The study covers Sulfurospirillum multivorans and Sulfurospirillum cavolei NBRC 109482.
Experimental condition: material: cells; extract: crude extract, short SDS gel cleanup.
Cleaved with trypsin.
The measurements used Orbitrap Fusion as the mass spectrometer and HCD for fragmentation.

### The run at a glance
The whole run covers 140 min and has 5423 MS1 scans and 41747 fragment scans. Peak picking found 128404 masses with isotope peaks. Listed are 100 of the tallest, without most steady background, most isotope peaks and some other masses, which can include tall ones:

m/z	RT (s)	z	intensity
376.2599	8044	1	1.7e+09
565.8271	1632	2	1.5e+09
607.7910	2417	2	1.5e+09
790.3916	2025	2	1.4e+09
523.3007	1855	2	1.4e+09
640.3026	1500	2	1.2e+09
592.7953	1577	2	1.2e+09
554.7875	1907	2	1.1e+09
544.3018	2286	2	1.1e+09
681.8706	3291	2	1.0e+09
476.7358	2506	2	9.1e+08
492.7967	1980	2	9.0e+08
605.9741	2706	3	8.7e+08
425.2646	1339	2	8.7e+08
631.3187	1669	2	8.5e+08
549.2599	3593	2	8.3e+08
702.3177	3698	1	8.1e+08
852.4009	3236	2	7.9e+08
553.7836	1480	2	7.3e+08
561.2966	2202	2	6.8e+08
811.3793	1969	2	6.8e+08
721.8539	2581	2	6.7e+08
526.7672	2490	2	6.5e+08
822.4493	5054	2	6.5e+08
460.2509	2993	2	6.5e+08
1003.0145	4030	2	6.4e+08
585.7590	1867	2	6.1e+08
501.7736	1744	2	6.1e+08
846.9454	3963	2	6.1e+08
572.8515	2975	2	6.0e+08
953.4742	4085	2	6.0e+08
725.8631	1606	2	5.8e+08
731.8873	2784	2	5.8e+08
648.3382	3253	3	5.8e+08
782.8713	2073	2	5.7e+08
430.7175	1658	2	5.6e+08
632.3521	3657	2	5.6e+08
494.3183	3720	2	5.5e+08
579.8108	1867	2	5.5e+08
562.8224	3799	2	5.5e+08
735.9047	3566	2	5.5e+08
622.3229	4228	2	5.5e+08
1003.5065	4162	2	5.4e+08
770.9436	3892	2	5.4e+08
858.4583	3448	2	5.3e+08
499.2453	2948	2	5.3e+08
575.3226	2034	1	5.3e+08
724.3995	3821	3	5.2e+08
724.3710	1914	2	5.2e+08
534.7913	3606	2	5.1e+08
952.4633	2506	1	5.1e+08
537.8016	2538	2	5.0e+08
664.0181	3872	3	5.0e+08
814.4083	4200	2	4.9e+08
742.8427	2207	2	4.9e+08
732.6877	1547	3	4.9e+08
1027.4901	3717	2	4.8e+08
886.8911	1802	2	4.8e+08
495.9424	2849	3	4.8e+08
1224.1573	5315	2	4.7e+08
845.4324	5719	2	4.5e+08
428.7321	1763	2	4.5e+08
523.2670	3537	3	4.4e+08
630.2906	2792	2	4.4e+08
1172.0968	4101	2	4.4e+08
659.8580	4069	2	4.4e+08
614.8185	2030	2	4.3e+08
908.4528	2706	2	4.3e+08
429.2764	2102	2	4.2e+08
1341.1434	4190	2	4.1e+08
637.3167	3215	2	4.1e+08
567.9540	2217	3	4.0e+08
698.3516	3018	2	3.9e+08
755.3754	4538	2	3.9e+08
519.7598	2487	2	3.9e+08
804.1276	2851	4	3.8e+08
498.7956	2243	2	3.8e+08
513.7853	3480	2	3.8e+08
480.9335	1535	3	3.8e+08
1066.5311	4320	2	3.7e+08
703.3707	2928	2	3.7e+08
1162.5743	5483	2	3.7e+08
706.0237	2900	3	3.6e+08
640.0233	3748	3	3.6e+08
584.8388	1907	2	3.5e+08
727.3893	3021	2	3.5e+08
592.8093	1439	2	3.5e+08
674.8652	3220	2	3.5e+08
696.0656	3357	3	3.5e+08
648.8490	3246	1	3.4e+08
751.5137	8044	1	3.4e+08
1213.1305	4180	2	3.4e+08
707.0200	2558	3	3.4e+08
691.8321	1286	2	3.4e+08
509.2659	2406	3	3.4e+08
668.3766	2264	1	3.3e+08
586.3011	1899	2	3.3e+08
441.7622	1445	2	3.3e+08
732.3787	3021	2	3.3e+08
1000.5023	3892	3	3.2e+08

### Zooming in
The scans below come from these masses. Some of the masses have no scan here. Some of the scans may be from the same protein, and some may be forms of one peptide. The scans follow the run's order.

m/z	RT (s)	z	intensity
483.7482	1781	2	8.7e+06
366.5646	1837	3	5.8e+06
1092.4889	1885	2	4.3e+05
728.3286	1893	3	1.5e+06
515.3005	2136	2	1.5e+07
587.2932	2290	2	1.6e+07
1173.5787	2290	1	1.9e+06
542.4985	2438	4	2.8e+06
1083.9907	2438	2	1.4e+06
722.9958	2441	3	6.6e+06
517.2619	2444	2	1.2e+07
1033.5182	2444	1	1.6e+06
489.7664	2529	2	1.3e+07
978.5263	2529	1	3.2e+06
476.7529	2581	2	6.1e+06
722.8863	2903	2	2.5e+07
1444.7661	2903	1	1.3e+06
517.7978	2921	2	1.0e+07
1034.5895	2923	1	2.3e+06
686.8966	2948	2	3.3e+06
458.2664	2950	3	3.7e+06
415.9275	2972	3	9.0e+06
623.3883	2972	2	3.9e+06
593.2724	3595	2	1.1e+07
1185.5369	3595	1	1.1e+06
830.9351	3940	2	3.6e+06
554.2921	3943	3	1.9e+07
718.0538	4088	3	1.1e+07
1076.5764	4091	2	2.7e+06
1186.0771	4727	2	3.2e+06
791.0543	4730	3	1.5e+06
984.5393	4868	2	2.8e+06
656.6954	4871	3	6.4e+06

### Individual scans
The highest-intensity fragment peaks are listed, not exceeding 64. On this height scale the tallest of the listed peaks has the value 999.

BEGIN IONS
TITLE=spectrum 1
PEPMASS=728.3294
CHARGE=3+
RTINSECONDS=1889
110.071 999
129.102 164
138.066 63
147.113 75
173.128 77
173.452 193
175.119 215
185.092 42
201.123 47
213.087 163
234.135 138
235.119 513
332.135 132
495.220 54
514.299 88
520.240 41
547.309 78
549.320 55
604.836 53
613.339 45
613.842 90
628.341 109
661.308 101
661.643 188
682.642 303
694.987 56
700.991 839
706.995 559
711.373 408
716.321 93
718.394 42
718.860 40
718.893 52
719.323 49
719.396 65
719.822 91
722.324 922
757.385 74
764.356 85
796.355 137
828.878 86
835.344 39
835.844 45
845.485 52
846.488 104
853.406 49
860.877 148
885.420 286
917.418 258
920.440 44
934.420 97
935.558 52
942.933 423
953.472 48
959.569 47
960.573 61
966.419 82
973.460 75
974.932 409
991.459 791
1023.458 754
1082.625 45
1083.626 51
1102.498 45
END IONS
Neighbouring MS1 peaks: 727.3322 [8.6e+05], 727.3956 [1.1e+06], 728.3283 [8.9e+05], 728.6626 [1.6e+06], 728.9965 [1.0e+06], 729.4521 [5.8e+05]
First choice: HPDIEAM[Oxidation]RDESEENPIER [confident, 99%]
From: Succinate--CoA ligase [ADP-forming] subunit beta (sucC, A0AA86AL55)
Peaks accounted for: {"immonium H": 110.071, "precursor-H2O+++": 722.324, "y17-CH4SO++": 991.459, "y17++": 1023.458, "precursor-CH4SO+++": 706.995, "b2": 235.119, "y16-CH4SO++": 942.933, "y16++": 974.932, "y17+++": 682.642, "y15-CH4SO++": 885.420, "y15++": 917.418, "y1": 175.119, "internal PD": 213.087, "y14++": 860.877, "y13++": 796.355, "b3-H2O": 332.135, "y5": 628.341, "y4": 514.299, "y14-CH4SO++": 828.878, "y13-CH4SO++": 764.356, "y16-NH3++": 966.419, "y8": 973.460, "y6": 757.385, "y9": 1102.498, "b14++ 13C": 835.844, "internal PD-CO": 185.092, "b14++": 835.344}

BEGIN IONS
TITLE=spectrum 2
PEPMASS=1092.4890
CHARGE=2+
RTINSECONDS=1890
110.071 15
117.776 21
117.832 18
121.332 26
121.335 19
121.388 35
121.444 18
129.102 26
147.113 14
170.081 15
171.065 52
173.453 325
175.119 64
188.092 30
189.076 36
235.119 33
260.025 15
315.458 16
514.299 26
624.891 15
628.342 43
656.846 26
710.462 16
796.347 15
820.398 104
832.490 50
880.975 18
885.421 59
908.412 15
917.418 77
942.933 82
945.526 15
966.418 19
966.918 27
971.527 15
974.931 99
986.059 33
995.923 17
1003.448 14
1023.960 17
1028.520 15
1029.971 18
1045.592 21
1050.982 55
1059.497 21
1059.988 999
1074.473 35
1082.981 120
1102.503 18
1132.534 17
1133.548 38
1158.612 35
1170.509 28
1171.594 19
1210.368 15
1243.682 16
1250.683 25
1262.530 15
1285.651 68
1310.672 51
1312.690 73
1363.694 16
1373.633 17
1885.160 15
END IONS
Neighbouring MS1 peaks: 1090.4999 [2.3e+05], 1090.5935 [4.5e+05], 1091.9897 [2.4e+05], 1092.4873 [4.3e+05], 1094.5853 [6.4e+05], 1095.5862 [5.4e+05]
First choice: HPDIEAM[Oxidation]RDESEENPIER as its M+1 isotope [probable, 90%]
From: Succinate--CoA ligase [ADP-forming] subunit beta (sucC, A0AA86AL55)
Peaks accounted for: {"precursor-CH4SO++": 1059.988, "precursor-H2O++": 1082.981, "y16++": 974.931, "y16-CH4SO++": 942.933, "y15++": 917.418, "y1": 175.119, "y15-CH4SO++": 885.421, "y5": 628.342, "b2": 235.119, "y16-NH3++ 13C": 966.918, "y4": 514.299, "y16-NH3++": 966.418, "y9": 1102.503, "b17-H2O++": 995.923, "y11": 1373.633, "y13++": 796.347, "y15-H2O++": 908.412, "immonium H": 110.071}

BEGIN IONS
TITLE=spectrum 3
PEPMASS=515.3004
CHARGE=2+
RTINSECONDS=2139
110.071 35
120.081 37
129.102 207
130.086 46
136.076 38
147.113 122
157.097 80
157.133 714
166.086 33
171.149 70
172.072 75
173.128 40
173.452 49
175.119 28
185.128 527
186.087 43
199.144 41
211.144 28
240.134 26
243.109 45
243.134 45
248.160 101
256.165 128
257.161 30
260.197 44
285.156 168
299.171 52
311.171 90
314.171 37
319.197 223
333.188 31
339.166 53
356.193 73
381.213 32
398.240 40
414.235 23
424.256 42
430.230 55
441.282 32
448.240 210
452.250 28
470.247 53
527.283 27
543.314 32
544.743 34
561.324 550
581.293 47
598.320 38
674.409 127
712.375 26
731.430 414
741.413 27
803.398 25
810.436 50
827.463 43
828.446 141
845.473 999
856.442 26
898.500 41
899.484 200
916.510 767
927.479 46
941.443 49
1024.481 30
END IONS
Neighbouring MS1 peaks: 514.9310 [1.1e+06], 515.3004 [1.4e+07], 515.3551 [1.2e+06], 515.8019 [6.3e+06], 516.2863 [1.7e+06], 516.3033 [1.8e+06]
First choice: IANGILEATK [confident, 99%]
From: Succinate--CoA ligase [ADP-forming] subunit beta (sucC, A0AA86AL55)
Peaks accounted for: {"y8": 845.473, "y9": 916.510, "a2": 157.133, "y5": 561.324, "b2": 185.128, "y7": 731.430, "y3": 319.197, "y4": 448.240, "y1-H2O": 129.102, "y9-NH3": 899.484, "internal NGI": 285.156, "y8-NH3": 828.446, "y6": 674.409, "y1": 147.113, "y2": 248.160, "internal NG": 172.072, "b4": 356.193, "y4-H2O": 430.230, "b4-NH3": 339.166, "b3": 299.171, "y1-NH3": 130.086, "internal ANG": 243.109, "internal LE": 243.134, "internal AN": 186.087, "y8-H2O": 827.463, "y9-H2O": 898.500, "internal NGIL": 398.240, "internal LEA": 314.171, "y5-H2O": 543.314, "b5-NH3": 452.250, "y8-H2O++": 414.235}

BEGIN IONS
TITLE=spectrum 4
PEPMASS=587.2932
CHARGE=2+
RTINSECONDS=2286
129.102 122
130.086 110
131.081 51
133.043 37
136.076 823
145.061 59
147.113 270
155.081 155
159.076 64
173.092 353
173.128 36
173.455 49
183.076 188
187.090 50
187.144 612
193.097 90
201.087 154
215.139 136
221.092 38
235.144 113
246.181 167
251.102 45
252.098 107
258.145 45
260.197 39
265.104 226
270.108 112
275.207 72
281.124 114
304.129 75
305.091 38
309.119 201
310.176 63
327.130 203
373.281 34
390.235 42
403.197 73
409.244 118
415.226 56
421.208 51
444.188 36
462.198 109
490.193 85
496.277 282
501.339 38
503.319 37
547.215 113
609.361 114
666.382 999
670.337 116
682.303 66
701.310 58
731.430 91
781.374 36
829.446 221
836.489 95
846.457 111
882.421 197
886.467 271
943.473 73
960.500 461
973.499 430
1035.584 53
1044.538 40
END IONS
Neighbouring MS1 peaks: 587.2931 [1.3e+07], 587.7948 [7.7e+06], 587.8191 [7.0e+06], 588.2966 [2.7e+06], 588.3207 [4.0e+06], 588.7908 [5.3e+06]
First choice: EASGYGLSYVK [confident, 99%]
From: Succinate--CoA ligase [ADP-forming] subunit beta (sucC, A0AA86AL55)
Peaks accounted for: {"y6": 666.382, "immonium Y": 136.076, "y9": 973.499, "a2": 173.092, "y4": 496.277, "y8": 886.467, "y1": 147.113, "y7": 829.446, "b4-H2O": 327.130, "b2-H2O": 183.076, "y2": 246.181, "b2": 201.087, "y1-H2O": 129.102, "y3": 409.244, "y5": 609.361, "b6-H2O": 547.215, "b3-H2O": 270.108, "y1-NH3": 130.086, "internal GY-CO": 193.097, "b5-H2O": 490.193, "internal AS": 159.076, "internal SG": 145.061, "y7++": 415.226, "internal AS-CO": 131.081, "internal YGLS": 421.208, "internal GLS": 258.145, "internal SY": 251.102, "y10": 1044.538, "internal GY": 221.092}
Probable second peptide in the scan: TLNDTEQLIK (2+, m/z 587.82): b2 215.139, y2 260.197, y3 373.281, y4 501.339, y6 731.430, y7 846.457, y8 960.500

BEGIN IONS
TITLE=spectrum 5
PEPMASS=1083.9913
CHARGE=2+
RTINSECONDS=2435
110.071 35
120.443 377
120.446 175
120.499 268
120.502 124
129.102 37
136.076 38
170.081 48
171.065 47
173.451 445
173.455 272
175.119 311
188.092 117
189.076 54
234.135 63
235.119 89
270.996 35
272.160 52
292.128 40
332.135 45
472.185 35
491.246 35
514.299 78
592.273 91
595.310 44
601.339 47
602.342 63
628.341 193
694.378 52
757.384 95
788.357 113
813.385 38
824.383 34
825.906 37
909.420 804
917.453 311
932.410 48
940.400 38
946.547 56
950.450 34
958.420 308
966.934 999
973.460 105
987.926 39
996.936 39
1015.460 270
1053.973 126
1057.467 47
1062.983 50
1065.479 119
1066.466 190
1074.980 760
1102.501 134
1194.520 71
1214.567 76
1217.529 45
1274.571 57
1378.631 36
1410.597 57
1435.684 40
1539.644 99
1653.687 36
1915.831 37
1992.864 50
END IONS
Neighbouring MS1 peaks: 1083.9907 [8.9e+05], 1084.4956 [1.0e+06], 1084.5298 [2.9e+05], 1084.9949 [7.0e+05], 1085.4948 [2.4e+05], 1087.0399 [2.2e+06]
Relative to scan 1, this peptide measures about 16.00 Da lighter. Shared peaks include scan 1's b2, y1, y4, y5, y6, y8 and y9. Shifted by that mass, divided by the ion's charge: that scan's y13++ to 788.357, y15++ to 909.420, y16++ to 966.934, y17++ to 1015.460.
First choice: HPDIEAMRDESEENPIER [confident, 99%]
From: Succinate--CoA ligase [ADP-forming] subunit beta (sucC, A0AA86AL55)
Peaks accounted for: {"y16++": 966.934, "y15++": 909.420, "precursor-H2O++": 1074.980, "y1": 175.119, "y16-NH3++": 958.420, "y17++": 1015.460, "y5": 628.341, "y9": 1102.501, "b9": 1065.479, "y13++": 788.357, "y8": 973.460, "b13": 1539.644, "y6": 757.384, "b5": 592.273, "b2": 235.119, "y4": 514.299, "b10": 1194.520, "b12": 1410.597, "b17": 1992.864, "b16++": 932.410, "y10": 1217.529, "b3-H2O": 332.135, "b17-H2O++": 987.926, "b17++": 996.936, "y16-NH3": 1915.831, "b14": 1653.687, "immonium H": 110.071, "b8": 950.450}

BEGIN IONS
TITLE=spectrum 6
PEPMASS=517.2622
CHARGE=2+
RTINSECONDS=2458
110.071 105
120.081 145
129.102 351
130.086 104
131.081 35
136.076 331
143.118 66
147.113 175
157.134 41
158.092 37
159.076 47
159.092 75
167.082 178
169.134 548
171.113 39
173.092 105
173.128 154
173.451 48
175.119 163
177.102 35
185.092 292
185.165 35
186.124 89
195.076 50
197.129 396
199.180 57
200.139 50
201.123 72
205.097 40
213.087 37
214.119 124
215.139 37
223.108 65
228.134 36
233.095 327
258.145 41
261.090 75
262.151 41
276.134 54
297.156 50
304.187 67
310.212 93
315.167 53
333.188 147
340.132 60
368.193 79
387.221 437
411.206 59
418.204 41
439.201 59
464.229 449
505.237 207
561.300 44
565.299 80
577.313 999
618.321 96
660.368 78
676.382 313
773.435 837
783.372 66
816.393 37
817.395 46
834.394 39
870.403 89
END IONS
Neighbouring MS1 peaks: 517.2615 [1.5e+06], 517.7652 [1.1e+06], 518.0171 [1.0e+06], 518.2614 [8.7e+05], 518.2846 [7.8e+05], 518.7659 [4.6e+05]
First choice: EMPVIMASR [confident, 99%]
From: Succinate--CoA ligase [ADP-forming] subunit beta (sucC, A0AA86AL55)
Peaks accounted for: {"y5": 577.313, "y7": 773.435, "internal PV-CO": 169.134, "y4": 464.229, "y7++": 387.221, "internal PV": 197.129, "a2": 233.095, "y6": 676.382, "y1": 175.119, "y3": 333.188, "internal PVI": 310.212, "b2": 261.090, "b3-H2O": 340.132, "b4-H2O": 439.201, "internal AS": 159.076, "y2": 262.151, "y1-NH3": 158.092, "internal AS-CO": 131.081}

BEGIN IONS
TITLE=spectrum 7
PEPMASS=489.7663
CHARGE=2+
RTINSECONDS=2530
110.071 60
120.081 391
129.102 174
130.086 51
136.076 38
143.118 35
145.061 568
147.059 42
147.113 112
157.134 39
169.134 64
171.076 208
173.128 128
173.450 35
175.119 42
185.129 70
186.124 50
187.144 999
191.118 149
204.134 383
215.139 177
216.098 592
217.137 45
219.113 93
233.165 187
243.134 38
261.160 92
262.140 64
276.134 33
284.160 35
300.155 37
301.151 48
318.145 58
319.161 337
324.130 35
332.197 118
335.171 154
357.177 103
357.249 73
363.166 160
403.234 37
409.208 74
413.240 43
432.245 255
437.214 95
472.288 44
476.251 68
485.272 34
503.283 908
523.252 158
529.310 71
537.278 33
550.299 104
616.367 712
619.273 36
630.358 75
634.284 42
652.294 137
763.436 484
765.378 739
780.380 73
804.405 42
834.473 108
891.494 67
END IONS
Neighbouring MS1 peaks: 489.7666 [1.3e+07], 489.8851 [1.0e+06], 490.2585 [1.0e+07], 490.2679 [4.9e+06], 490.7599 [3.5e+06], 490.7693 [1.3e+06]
First choice: SGAFIALDGK [confident, 99%]
From: Succinate--CoA ligase [ADP-forming] subunit beta (sucC, A0AA86AL55)
Peaks accounted for: {"y5": 503.283, "y6": 616.367, "b3": 216.098, "b2": 145.061, "y7": 763.436, "immonium F": 120.081, "y2": 204.134, "y3": 319.161, "y4": 432.245, "internal FI-CO": 233.165, "y1-H2O": 129.102, "b4": 363.166, "a4": 335.171, "internal AF-CO": 191.118, "internal AFI": 332.197, "y1": 147.113, "y8": 834.473, "internal ALDG": 357.177, "internal AF": 219.113, "internal FI": 261.160, "internal IA": 185.129, "b5": 476.251, "y9": 891.494, "y1-NH3": 130.086, "y2-H2O": 186.124, "y3-H2O": 301.151, "internal IALD": 413.240, "internal IA-CO": 157.134, "internal ALD": 300.155, "internal AFIA": 403.234, "y5-H2O": 485.272, "internal GAF": 276.134}

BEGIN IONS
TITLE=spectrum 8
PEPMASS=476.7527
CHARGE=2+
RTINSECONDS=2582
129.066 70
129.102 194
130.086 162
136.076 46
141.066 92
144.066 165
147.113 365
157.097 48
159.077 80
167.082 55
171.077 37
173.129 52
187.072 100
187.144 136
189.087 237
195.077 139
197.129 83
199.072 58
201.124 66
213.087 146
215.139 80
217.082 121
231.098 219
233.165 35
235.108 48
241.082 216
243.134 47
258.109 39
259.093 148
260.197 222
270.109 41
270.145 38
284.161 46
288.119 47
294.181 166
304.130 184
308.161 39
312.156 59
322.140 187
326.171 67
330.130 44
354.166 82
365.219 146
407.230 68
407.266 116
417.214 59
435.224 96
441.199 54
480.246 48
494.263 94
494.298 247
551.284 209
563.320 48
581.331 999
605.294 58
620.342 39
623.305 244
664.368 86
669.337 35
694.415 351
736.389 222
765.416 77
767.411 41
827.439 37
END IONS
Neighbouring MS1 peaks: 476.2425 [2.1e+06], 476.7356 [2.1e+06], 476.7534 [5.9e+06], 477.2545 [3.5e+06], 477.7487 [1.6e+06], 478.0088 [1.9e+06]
First choice: EEISSFIK [confident, 99%]
From: Succinate--CoA ligase [ADP-forming] subunit beta (sucC, A0AA86AL55)
Peaks accounted for: {"y5": 581.331, "y1": 147.113, "y6": 694.415, "y4": 494.298, "y2": 260.197, "a2": 231.098, "b2-H2O": 241.082, "y1-H2O": 129.102, "internal SSF": 322.140, "internal SSF-H2O": 304.130, "y1-NH3": 130.086, "b2": 259.093, "y3": 407.266, "internal ISSF": 435.224, "b3-H2O": 354.166, "internal EI-CO": 215.139, "internal IS": 201.124, "b4-H2O": 441.199, "internal IS-CO": 173.129, "internal SF": 235.108, "y5-H2O": 563.320, "internal EI": 243.134}

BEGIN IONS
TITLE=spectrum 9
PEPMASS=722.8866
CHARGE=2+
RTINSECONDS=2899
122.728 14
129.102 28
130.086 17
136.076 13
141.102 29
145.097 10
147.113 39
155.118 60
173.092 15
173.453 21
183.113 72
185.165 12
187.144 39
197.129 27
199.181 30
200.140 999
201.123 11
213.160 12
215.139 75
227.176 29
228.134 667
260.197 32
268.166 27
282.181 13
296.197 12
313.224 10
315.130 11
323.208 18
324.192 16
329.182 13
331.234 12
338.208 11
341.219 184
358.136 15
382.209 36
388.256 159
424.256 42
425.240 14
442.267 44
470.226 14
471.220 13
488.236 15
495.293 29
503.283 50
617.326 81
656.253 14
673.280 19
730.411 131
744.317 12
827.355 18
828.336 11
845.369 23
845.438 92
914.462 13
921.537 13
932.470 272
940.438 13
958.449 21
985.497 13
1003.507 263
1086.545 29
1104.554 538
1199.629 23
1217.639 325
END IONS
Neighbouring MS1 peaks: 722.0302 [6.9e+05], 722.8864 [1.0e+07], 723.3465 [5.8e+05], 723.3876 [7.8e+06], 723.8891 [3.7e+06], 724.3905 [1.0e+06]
First choice: NIITASDLNDGAIK [confident, 99%]
From: Succinate--CoA ligase [ADP-forming] subunit beta (sucC, A0AA86AL55)
Peaks accounted for: {"a2": 200.140, "b2": 228.134, "y11": 1104.554, "y12": 1217.639, "y9": 932.470, "y10": 1003.507, "b3": 341.219, "y4": 388.256, "y7": 730.411, "y8": 845.438, "y6": 617.326, "internal IT": 215.139, "y5": 503.283, "b4": 442.267, "b4-H2O": 424.256, "internal IT-CO": 187.144, "y1": 147.113, "y2": 260.197, "internal II-CO": 199.181, "internal II": 227.176, "b5-H2O": 495.293, "y11-H2O": 1086.545, "y1-H2O": 129.102, "internal IT-H2O": 197.129, "y12-H2O": 1199.629, "b3-H2O": 323.208, "y1-NH3": 130.086, "b3-NH3": 324.192, "internal NDGA": 358.136, "internal TA": 173.092, "b4-NH3": 425.240, "y9-H2O": 914.462, "y10-H2O": 985.497, "y3": 331.234, "internal TA-CO": 145.097, "a3": 313.224}

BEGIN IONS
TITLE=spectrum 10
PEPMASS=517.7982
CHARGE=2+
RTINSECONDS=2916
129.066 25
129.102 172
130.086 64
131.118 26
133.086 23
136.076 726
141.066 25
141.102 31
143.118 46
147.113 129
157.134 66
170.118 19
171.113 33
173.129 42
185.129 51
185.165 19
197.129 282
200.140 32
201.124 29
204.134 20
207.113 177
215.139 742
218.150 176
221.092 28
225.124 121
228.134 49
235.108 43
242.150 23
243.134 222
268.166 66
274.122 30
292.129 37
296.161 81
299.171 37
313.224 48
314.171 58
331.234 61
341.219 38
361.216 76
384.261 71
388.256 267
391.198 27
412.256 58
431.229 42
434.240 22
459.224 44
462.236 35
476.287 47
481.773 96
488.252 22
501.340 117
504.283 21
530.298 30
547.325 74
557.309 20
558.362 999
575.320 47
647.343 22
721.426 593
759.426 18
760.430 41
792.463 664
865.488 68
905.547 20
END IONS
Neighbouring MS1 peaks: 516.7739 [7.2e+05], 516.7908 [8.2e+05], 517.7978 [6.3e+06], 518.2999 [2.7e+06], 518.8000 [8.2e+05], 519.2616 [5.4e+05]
First choice: ELAYGLGLAK [confident, 99%]
From: Succinate--CoA ligase [ADP-forming] subunit beta (sucC, A0AA86AL55)
Peaks accounted for: {"y6": 558.362, "a2": 215.139, "immonium Y": 136.076, "y8": 792.463, "y7": 721.426, "y4": 388.256, "b2": 243.134, "internal AY-CO": 207.113, "y2": 218.150, "y1-H2O": 129.102, "y1": 147.113, "b2-H2O": 225.124, "y5": 501.340, "b3-H2O": 296.161, "y7++": 361.216, "internal LA-CO": 157.134, "y1-NH3": 130.086, "y3": 331.234, "b3": 314.171, "internal LA": 185.129, "internal GLG": 228.134, "y3-H2O": 313.224, "internal GL-CO": 143.118, "b4-H2O": 459.224, "internal AY": 235.108, "internal GLGL": 341.219, "internal AYG": 292.129, "internal GL": 171.113, "y2-H2O": 200.140, "y2-NH3": 201.124, "internal YG": 221.092, "internal YGLG": 391.198, "internal GLA": 242.150, "b6": 647.343, "y9": 905.547}

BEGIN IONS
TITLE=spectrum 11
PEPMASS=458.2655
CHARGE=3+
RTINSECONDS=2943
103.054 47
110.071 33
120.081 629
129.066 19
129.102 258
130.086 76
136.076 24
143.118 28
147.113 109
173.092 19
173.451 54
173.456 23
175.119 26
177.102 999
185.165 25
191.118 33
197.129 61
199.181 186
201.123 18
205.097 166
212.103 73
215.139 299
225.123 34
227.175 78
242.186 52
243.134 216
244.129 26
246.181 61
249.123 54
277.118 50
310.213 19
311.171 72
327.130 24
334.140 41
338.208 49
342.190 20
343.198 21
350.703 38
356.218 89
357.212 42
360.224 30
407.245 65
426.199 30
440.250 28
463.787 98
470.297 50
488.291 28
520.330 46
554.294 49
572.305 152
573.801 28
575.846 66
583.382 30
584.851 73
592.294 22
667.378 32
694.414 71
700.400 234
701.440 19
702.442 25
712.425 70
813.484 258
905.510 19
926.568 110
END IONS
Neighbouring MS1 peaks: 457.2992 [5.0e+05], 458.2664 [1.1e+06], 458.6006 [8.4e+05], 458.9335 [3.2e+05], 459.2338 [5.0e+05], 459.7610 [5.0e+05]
First choice: GFEIILKDPNVK [confident, 99%]
From: Succinate--CoA ligase [ADP-forming] subunit beta (sucC, A0AA86AL55)
Peaks accounted for: {"a2": 177.102, "immonium F": 120.081, "internal EI-CO": 215.139, "y7": 813.484, "y1-H2O": 129.102, "y6": 700.400, "internal EI": 243.134, "internal II-CO": 199.181, "b2": 205.097, "y5": 572.305, "y8": 926.568, "y1": 147.113, "y8++": 463.787, "internal EII": 356.218, "internal II": 227.175, "y1-NH3": 130.086, "y10++": 584.851, "internal PN": 212.103, "internal PNV": 311.171, "y10-H2O++": 575.846, "y7++": 407.245, "y2": 246.181, "internal FE-CO": 249.123, "internal LK": 242.186, "internal ILKD": 470.297, "internal FE": 277.118, "internal EII-H2O": 338.208, "y5-H2O": 554.294, "y9++": 520.330, "internal LKD": 357.212, "b3": 334.140, "y6++": 350.703, "internal EI-H2O": 225.123, "y3": 360.224, "internal DPNV": 426.199, "y4-NH3": 440.250, "internal KD": 244.129, "internal DPN": 327.130, "y3-NH3": 343.198, "y6-NH3++": 342.190}

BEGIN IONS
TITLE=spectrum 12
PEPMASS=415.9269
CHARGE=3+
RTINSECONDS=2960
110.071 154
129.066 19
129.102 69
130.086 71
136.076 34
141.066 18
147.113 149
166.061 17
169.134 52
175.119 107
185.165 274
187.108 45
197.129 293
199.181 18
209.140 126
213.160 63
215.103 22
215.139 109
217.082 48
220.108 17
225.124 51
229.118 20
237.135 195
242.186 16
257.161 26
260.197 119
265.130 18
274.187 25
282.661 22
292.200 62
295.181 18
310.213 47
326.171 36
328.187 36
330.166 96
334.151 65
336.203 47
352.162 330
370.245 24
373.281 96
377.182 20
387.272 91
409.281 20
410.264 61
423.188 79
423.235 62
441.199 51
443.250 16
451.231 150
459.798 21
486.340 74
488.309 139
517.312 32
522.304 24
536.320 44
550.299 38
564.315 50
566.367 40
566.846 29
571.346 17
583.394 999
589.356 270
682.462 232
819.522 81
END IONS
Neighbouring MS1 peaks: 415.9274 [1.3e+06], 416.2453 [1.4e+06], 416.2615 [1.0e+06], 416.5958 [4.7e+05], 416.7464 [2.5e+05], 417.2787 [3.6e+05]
First choice: LVDVHVPVIVR [confident, 99%]
From: Succinate--CoA ligase [ADP-forming] subunit beta (sucC, A0AA86AL55)
Peaks accounted for: {"y5": 583.394, "internal DVH": 352.162, "internal VP": 197.129, "a2": 185.165, "y6": 682.462, "internal VH": 237.135, "immonium H": 110.071, "internal VDVH": 451.231, "internal VH-CO": 209.140, "y1": 175.119, "y3": 387.272, "y7": 819.522, "y4": 486.340, "b2": 213.160, "y5++": 292.200, "y7++": 410.264, "internal VP-CO": 169.134, "b5": 564.315, "internal PVI": 310.213, "internal VHV": 336.203, "internal VD-CO": 187.108, "a5": 536.320, "y5-NH3": 566.367, "b3": 328.187, "y9++": 517.312, "y10++": 566.846, "y2-NH3": 257.161, "y2": 274.187, "y3-NH3": 370.245, "b5++": 282.661, "internal VD": 215.103, "y8++": 459.798, "internal VPVI": 409.281}

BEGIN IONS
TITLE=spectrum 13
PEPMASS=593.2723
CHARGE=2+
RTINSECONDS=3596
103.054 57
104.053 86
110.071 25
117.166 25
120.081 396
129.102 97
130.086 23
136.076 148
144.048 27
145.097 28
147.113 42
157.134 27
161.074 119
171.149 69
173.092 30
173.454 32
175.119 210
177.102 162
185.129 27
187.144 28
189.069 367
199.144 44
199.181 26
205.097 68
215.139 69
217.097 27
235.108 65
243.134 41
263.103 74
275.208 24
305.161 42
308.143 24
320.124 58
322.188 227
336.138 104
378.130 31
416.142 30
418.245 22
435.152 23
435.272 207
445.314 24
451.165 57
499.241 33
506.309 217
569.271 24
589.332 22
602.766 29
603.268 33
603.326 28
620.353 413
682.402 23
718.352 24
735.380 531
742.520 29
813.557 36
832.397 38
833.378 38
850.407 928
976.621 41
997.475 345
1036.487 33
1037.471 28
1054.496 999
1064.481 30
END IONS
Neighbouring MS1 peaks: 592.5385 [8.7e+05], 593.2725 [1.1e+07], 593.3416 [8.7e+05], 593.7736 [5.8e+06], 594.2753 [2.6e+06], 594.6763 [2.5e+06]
First choice: MGFDDNALFR [confident, 99%]
From: Succinate--CoA ligase [ADP-forming] subunit beta (sucC, A0AA86AL55)
Peaks accounted for: {"y9": 1054.496, "y7": 850.407, "y6": 735.380, "y5": 620.353, "immonium F": 120.081, "b2": 189.069, "y8": 997.475, "y2": 322.188, "y4": 506.309, "y1": 175.119, "y3": 435.272, "internal GF-CO": 177.102, "a2": 161.074, "b3": 336.138, "immonium M": 104.053, "internal FD": 263.103, "internal GF": 205.097, "internal FD-CO": 235.108, "internal GFD": 320.124, "b4": 451.165, "y2-NH3": 305.161, "y7-H2O": 832.397, "y7-NH3": 833.378, "y9-H2O": 1036.487, "y8++": 499.241, "internal FDD": 378.130, "internal DDNA": 416.142, "y5-NH3": 603.326, "y9-NH3": 1037.471, "internal AL-CO": 157.134, "internal AL": 185.129, "a3": 308.143, "y6-NH3": 718.352, "internal GFDD": 435.152, "y3-NH3": 418.245}

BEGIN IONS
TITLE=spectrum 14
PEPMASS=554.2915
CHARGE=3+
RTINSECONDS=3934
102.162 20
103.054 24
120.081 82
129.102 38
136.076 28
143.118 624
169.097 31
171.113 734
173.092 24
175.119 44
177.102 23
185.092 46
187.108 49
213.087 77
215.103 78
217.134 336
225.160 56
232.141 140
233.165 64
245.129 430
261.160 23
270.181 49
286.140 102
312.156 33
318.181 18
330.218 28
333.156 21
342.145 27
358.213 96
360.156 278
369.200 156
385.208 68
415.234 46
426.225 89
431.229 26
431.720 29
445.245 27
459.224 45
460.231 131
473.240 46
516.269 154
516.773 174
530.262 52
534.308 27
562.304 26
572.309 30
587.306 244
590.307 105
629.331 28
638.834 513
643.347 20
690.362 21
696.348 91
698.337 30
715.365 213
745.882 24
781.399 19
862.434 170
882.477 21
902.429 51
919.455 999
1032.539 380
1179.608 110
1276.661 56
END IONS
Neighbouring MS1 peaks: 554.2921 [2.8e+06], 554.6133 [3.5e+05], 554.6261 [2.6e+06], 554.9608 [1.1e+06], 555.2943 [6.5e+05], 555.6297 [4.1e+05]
First choice: VAVDPFIGFQAFHGR [confident, 99%]
From: Succinate--CoA ligase [ADP-forming] subunit beta (sucC, A0AA86AL55)
Peaks accounted for: {"y8": 919.455, "b2": 171.113, "a2": 143.118, "y11++": 638.834, "internal PF": 245.129, "y9": 1032.539, "internal PF-CO": 217.134, "internal DPF": 360.156, "y5": 587.306, "y6": 715.365, "y9++": 516.773, "y7": 862.434, "y3": 369.200, "y4": 516.269, "y2": 232.141, "y8++": 460.231, "y10": 1179.608, "y10++": 590.307, "internal AVD": 286.140, "internal PFI": 358.213, "y12++": 696.348, "immonium F": 120.081, "internal VD": 215.103, "internal DP": 213.087, "b4": 385.208, "internal FI-CO": 233.165, "y11": 1276.661, "y8-NH3": 902.429, "b3": 270.181, "internal VD-CO": 187.108, "internal PFIG": 415.234, "internal DPFI": 473.240, "internal DP-CO": 185.092, "internal VDPF": 459.224, "y1": 175.119, "internal VDP": 312.156, "y6-NH3": 698.337, "y7++": 431.720, "b6": 629.331, "internal PFIGF": 562.304, "y13++": 745.882, "internal FI": 261.160, "internal PFIGFQ": 690.362, "internal GFQ": 333.156, "y14++": 781.399, "internal FIG": 318.181}

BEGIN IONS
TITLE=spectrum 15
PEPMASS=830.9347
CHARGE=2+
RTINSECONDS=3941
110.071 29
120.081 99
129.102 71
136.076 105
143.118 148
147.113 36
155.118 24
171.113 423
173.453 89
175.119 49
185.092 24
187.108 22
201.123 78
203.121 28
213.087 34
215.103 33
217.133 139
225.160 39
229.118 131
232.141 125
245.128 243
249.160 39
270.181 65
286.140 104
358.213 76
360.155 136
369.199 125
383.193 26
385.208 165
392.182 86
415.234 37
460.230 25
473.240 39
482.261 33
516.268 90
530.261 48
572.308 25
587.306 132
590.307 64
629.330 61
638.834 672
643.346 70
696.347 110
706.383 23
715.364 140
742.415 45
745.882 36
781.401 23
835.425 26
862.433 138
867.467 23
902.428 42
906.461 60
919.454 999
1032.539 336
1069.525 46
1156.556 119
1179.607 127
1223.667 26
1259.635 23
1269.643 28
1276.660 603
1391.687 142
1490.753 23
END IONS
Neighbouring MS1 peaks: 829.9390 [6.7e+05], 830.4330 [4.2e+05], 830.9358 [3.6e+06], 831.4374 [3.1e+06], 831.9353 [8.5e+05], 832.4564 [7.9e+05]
The same neutral mass as scan 14, at another charge and at about the same time. Recurring here: scan 14's y9, y10, y10++, y11, y11++, y12++, y13++ and y14++.
First choice: VAVDPFIGFQAFHGR [confident, 99%]
From: Succinate--CoA ligase [ADP-forming] subunit beta (sucC, A0AA86AL55)
Peaks accounted for: {"y8": 919.454, "y11++": 638.834, "y11": 1276.660, "b2": 171.113, "y9": 1032.539, "internal PF": 245.128, "b4": 385.208, "a2": 143.118, "y12": 1391.687, "y6": 715.364, "internal PF-CO": 217.133, "y7": 862.433, "internal DPF": 360.155, "y5": 587.306, "y10": 1179.607, "y2": 232.141, "y3": 369.199, "y12++": 696.347, "internal AVD": 286.140, "immonium F": 120.081, "y4": 516.268, "internal PFI": 358.213, "b3": 270.181, "y10++": 590.307, "b6": 629.330, "y1": 175.119, "b7": 742.415, "y8-NH3": 902.428, "internal DPFI": 473.240, "internal PFIG": 415.234, "y13++": 745.882, "internal DP": 213.087, "internal VD": 215.103, "b5": 482.261, "immonium H": 110.071, "internal AVDP": 383.193, "y8++": 460.230, "internal DP-CO": 185.092, "y11-NH3": 1259.635, "y14++": 781.401, "y13": 1490.753, "internal VD-CO": 187.108}
Probable second peptide in the scan: VEYLSYAESVELMK (2+, m/z 830.91): y1 147.113, b2 229.118, b3 392.182, y6 706.383, y7 835.425, y8 906.461, y9 1069.525, y10 1156.556, y11 1269.643

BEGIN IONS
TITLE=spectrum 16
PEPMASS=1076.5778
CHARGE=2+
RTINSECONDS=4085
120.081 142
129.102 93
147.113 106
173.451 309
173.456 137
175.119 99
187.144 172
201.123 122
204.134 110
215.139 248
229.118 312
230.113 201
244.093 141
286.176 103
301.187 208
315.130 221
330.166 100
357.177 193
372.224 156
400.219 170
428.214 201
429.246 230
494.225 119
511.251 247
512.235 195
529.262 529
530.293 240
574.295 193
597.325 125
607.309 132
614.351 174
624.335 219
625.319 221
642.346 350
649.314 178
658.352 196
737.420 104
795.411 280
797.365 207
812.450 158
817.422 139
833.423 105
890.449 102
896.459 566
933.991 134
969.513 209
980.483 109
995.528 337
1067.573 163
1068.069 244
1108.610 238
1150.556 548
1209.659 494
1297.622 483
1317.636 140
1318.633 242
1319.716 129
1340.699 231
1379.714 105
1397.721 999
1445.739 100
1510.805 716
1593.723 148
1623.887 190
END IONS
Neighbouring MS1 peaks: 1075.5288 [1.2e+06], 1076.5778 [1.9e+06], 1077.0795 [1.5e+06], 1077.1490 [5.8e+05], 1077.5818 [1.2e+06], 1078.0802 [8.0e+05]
First choice: TLANEILGMTLVTHQTGPAGK [confident, 99%]
From: Succinate--CoA ligase [ADP-forming] subunit beta (sucC, A0AA86AL55)
Peaks accounted for: {"y14": 1397.721, "y15": 1510.805, "y9": 896.459, "b5": 529.262, "y12": 1209.659, "b6": 642.346, "y10": 995.528, "y8": 795.411, "b2": 215.139, "b5-H2O": 511.251, "precursor-NH3++": 1068.069, "y6": 530.293, "y11": 1108.610, "y13": 1340.699, "y5": 429.246, "internal ANE": 315.130, "b6-NH3": 625.319, "b6-H2O": 624.335, "y19++": 969.513, "internal LANE": 428.214, "internal QT": 230.113, "y7": 658.352, "b5-NH3": 512.235, "internal NEI": 357.177, "y16": 1623.887, "a6": 614.351, "a2": 187.144, "b4": 400.219, "precursor-H2O++": 1067.573, "b8": 812.450, "y4": 372.224, "internal NE": 244.093, "y18++": 933.991, "internal VT": 201.123, "y2": 204.134, "y1": 147.113, "y14-H2O": 1379.714, "b7-H2O": 737.420, "b3": 286.176, "y1-H2O": 129.102}

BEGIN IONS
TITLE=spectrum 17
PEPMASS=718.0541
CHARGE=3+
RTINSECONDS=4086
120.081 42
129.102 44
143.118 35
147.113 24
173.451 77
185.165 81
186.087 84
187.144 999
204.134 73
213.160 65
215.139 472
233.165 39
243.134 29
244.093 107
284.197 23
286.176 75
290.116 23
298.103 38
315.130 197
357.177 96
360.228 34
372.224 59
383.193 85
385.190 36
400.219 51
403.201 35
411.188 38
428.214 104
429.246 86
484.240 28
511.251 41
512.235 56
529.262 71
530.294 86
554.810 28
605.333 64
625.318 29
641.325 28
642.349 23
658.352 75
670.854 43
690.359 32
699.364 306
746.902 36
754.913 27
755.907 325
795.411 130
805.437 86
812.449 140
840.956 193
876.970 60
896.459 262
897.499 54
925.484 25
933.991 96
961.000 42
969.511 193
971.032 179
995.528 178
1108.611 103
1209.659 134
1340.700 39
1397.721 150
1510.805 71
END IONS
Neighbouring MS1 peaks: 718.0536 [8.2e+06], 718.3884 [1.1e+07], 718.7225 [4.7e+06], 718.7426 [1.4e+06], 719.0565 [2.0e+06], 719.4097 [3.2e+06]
Same neutral mass as scan 16, in a different charge state and at about the same time. Shared peaks include scan 16's y10, y11, y12, y13, y14, y15, y18++ and y19++.
First choice: TLANEILGMTLVTHQTGPAGK [confident, 99%]
From: Succinate--CoA ligase [ADP-forming] subunit beta (sucC, A0AA86AL55)
Peaks accounted for: {"a2": 187.144, "b2": 215.139, "y15++": 755.907, "y14++": 699.364, "y9": 896.459, "internal ANE": 315.130, "y19++": 969.511, "y10": 995.528, "y14": 1397.721, "b8": 812.449, "y12": 1209.659, "y8": 795.411, "internal NE": 244.093, "internal LANE": 428.214, "y11": 1108.611, "y18++": 933.991, "internal NEI": 357.177, "y5": 429.246, "y6": 530.294, "b4-NH3": 383.193, "internal AN": 186.087, "internal LV-CO": 185.165, "y7": 658.352, "b3": 286.176, "y2": 204.134, "y15": 1510.805, "b5": 529.262, "internal LV": 213.160, "y12++": 605.333, "y17++": 876.970, "y4": 372.224, "b5-NH3": 512.235, "b4": 400.219, "y1-H2O": 129.102, "y13++": 670.854, "y19-NH3++": 961.000, "b5-H2O": 511.251, "y13": 1340.700, "y15-H2O++": 746.902, "internal LGMT": 403.201, "y14-H2O++": 690.359, "internal EI": 243.134, "b6-NH3": 625.318, "y7-NH3": 641.325, "y11++": 554.810, "b9-H2O": 925.484, "y1": 147.113, "internal GMT": 290.116, "b6": 642.349, "internal ILG": 284.197}

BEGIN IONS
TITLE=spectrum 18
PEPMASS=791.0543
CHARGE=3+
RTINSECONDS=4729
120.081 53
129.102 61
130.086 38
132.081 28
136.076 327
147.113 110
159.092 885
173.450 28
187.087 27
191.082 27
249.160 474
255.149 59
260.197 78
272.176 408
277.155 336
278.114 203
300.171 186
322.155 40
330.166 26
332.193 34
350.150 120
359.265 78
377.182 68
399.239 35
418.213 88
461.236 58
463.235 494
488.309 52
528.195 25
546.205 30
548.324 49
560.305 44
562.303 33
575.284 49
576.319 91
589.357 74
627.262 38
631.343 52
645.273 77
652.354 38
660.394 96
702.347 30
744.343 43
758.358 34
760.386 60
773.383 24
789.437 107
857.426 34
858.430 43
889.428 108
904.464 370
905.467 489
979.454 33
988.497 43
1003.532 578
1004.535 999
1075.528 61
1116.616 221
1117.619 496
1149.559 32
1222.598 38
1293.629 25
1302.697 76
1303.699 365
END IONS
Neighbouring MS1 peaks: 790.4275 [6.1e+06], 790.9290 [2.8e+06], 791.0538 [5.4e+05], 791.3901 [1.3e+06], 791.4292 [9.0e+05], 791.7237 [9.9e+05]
First choice: YNVPTPSGYVAFSVEEAVENAK [confident, 99%]
From: Succinate--CoA ligase [ADP-forming] subunit beta (sucC, A0AA86AL55)
Peaks accounted for: {"immonium Y": 136.076, "b2": 278.114, "y1": 147.113, "y8": 889.428, "b3": 377.182, "y1-H2O": 129.102, "y10": 1075.528, "y7": 760.386, "y4": 461.236, "immonium F": 120.081, "y6": 631.343, "b5": 575.284, "y5": 560.305, "y9": 988.497, "y1-NH3": 130.086, "y11": 1222.598, "y3": 332.193, "b9": 979.454, "b11": 1149.559, "y12": 1293.629}
Probable second peptide in the scan: LYWIVDEATEVIK (2+, m/z 789.93): y2 260.197, b2 277.155, y3 359.265, b3 463.235, y4 488.309, b4 576.319, y5 589.357, y6 660.394, y7 789.437, y8 904.464, y9 1003.532, y10 1116.616, y11 1302.697

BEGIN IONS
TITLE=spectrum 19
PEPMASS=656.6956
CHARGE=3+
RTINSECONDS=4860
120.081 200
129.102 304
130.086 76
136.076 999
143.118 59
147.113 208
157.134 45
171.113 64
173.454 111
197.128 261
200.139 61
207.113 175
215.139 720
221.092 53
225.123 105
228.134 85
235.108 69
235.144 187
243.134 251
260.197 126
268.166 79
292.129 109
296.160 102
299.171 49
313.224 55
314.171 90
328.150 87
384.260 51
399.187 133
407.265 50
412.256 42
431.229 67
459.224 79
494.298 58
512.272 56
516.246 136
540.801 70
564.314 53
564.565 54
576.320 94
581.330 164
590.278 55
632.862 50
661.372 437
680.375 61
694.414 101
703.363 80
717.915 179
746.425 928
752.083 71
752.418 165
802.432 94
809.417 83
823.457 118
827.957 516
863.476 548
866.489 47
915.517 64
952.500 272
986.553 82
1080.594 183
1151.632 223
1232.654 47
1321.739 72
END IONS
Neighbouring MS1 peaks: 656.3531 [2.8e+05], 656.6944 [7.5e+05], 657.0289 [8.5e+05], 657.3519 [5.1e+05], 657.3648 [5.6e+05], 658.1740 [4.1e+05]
Compared with scan 10, the neutral mass is about 933.48 Da heavier. Recurring here: that scan's b2, b3 and y1. Moved by the same mass, divided by the ion's charge: that scan's y2 to 1151.632 (y10 here), y4 to 1321.739 (y12 here), y7++ to 827.957 (y15++ here).
First choice: ELAYGLGLAKEEISSFIK [confident, 99%]
From: Succinate--CoA ligase [ADP-forming] subunit beta (sucC, A0AA86AL55)
Peaks accounted for: {"immonium Y": 136.076, "y14++": 746.425, "a2": 215.139, "y16++": 863.476, "y15++": 827.957, "y12++": 661.372, "y1-H2O": 129.102, "y8": 952.500, "b2": 243.134, "y10": 1151.632, "y1": 147.113, "immonium F": 120.081, "y9": 1080.594, "y13++": 717.915, "internal AY-CO": 207.113, "y5": 581.330, "b5-H2O": 516.246, "y2": 260.197, "y7": 823.457, "internal AYG": 292.129, "b2-H2O": 225.123, "b3-H2O": 296.160, "y6": 694.414, "y10++": 576.320, "b3": 314.171, "internal GLG": 228.134, "b4-H2O": 459.224, "y1-NH3": 130.086, "y12": 1321.739, "y9++": 540.801, "internal AY": 235.108, "internal GL": 171.113, "internal AK": 200.139, "internal GL-CO": 143.118, "y4": 494.298, "internal LAK": 313.224, "internal YG": 221.092, "b11-H2O++": 564.314, "y3": 407.265, "y11++": 632.862}

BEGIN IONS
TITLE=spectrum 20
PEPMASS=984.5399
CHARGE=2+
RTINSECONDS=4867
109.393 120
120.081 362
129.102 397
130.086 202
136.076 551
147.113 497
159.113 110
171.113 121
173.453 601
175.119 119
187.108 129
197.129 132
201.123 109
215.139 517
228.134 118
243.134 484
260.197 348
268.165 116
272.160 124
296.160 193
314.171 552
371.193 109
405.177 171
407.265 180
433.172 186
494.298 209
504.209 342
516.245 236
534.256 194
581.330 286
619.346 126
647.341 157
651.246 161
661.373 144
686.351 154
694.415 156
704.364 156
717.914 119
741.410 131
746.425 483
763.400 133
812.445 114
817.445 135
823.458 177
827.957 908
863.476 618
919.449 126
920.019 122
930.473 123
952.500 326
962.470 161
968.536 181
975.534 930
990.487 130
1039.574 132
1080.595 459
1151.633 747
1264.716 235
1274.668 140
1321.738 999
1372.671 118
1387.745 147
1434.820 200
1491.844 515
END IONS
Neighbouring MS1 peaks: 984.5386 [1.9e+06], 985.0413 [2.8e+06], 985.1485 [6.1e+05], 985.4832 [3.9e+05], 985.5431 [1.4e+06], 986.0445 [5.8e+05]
The same neutral mass as scan 19, at another charge and at about the same time. The peaks in common include that scan's y9, y10, y12, y12++, y13++, y14++, y15++ and y16++.
First choice: ELAYGLGLAKEEISSFIK [confident, 99%]
From: Succinate--CoA ligase [ADP-forming] subunit beta (sucC, A0AA86AL55)
Peaks accounted for: {"y12": 1321.738, "precursor-H2O++": 975.534, "y15++": 827.957, "y10": 1151.633, "y16++": 863.476, "b3": 314.171, "immonium Y": 136.076, "a2": 215.139, "y14": 1491.844, "y1": 147.113, "b2": 243.134, "y14++": 746.425, "y9": 1080.595, "y1-H2O": 129.102, "immonium F": 120.081, "y2": 260.197, "y8": 952.500, "y5": 581.330, "b5-H2O": 516.245, "y11": 1264.716, "y4": 494.298, "y1-NH3": 130.086, "y13": 1434.820, "b5": 534.256, "b3-H2O": 296.160, "y3": 407.265, "y7": 823.458, "b6": 647.341, "y6": 694.415, "b7": 704.364, "b7-H2O": 686.351, "b13": 1387.745, "y12++": 661.373, "b12": 1274.668, "b8": 817.445, "a6": 619.346, "y17++": 920.019, "internal GL": 171.113, "y13++": 717.914, "internal GLG": 228.134, "internal IS": 201.123}

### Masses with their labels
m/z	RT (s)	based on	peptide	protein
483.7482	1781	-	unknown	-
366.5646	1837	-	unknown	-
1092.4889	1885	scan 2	HPDIEAM[Oxidation]RDESEENPIER as its M+1 isotope	sucC
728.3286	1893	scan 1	HPDIEAM[Oxidation]RDESEENPIER	sucC
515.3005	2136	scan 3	IANGILEATK	sucC
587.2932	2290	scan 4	EASGYGLSYVK	sucC
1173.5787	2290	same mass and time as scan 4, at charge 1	EASGYGLSYVK	sucC
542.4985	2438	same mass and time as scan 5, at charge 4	HPDIEAMRDESEENPIER	sucC
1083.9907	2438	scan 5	HPDIEAMRDESEENPIER	sucC
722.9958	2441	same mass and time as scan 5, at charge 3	HPDIEAMRDESEENPIER	sucC
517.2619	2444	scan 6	EMPVIMASR	sucC
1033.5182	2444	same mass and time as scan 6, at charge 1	EMPVIMASR	sucC
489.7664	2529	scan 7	SGAFIALDGK	sucC
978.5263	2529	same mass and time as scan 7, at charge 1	SGAFIALDGK	sucC
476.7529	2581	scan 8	EEISSFIK	sucC
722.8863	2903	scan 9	NIITASDLNDGAIK	sucC
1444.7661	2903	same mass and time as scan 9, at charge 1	NIITASDLNDGAIK	sucC
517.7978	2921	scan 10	ELAYGLGLAK	sucC
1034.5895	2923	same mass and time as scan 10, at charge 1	ELAYGLGLAK	sucC
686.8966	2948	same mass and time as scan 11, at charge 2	GFEIILKDPNVK	sucC
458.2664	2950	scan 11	GFEIILKDPNVK	sucC
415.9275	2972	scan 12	LVDVHVPVIVR	sucC
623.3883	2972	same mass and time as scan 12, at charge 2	LVDVHVPVIVR	sucC
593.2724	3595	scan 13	MGFDDNALFR	sucC
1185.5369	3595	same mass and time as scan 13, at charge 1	MGFDDNALFR	sucC
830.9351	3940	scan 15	VAVDPFIGFQAFHGR	sucC
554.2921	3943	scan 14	VAVDPFIGFQAFHGR	sucC
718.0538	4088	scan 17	TLANEILGMTLVTHQTGPAGK	sucC
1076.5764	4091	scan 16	TLANEILGMTLVTHQTGPAGK	sucC
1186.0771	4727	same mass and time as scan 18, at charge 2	YNVPTPSGYVAFSVEEAVENAK	sucC
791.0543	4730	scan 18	YNVPTPSGYVAFSVEEAVENAK	sucC
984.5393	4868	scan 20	ELAYGLGLAKEEISSFIK	sucC
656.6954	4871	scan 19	ELAYGLGLAKEEISSFIK	sucC

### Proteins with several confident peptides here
- Scans 1, 2, 3, 4, 5, 6, 7, 8, 9, 10, 11, 12, 13, 14, 15, 16, 17, 18, 19 and 20: 15 peptides of Succinate--CoA ligase [ADP-forming] subunit beta (sucC, A0AA86AL55). These scans cover residues 15-36, 71-91, 119-127, 147-179, 206-254, 301-312, 328-348 and 368-381 of its 389 residues.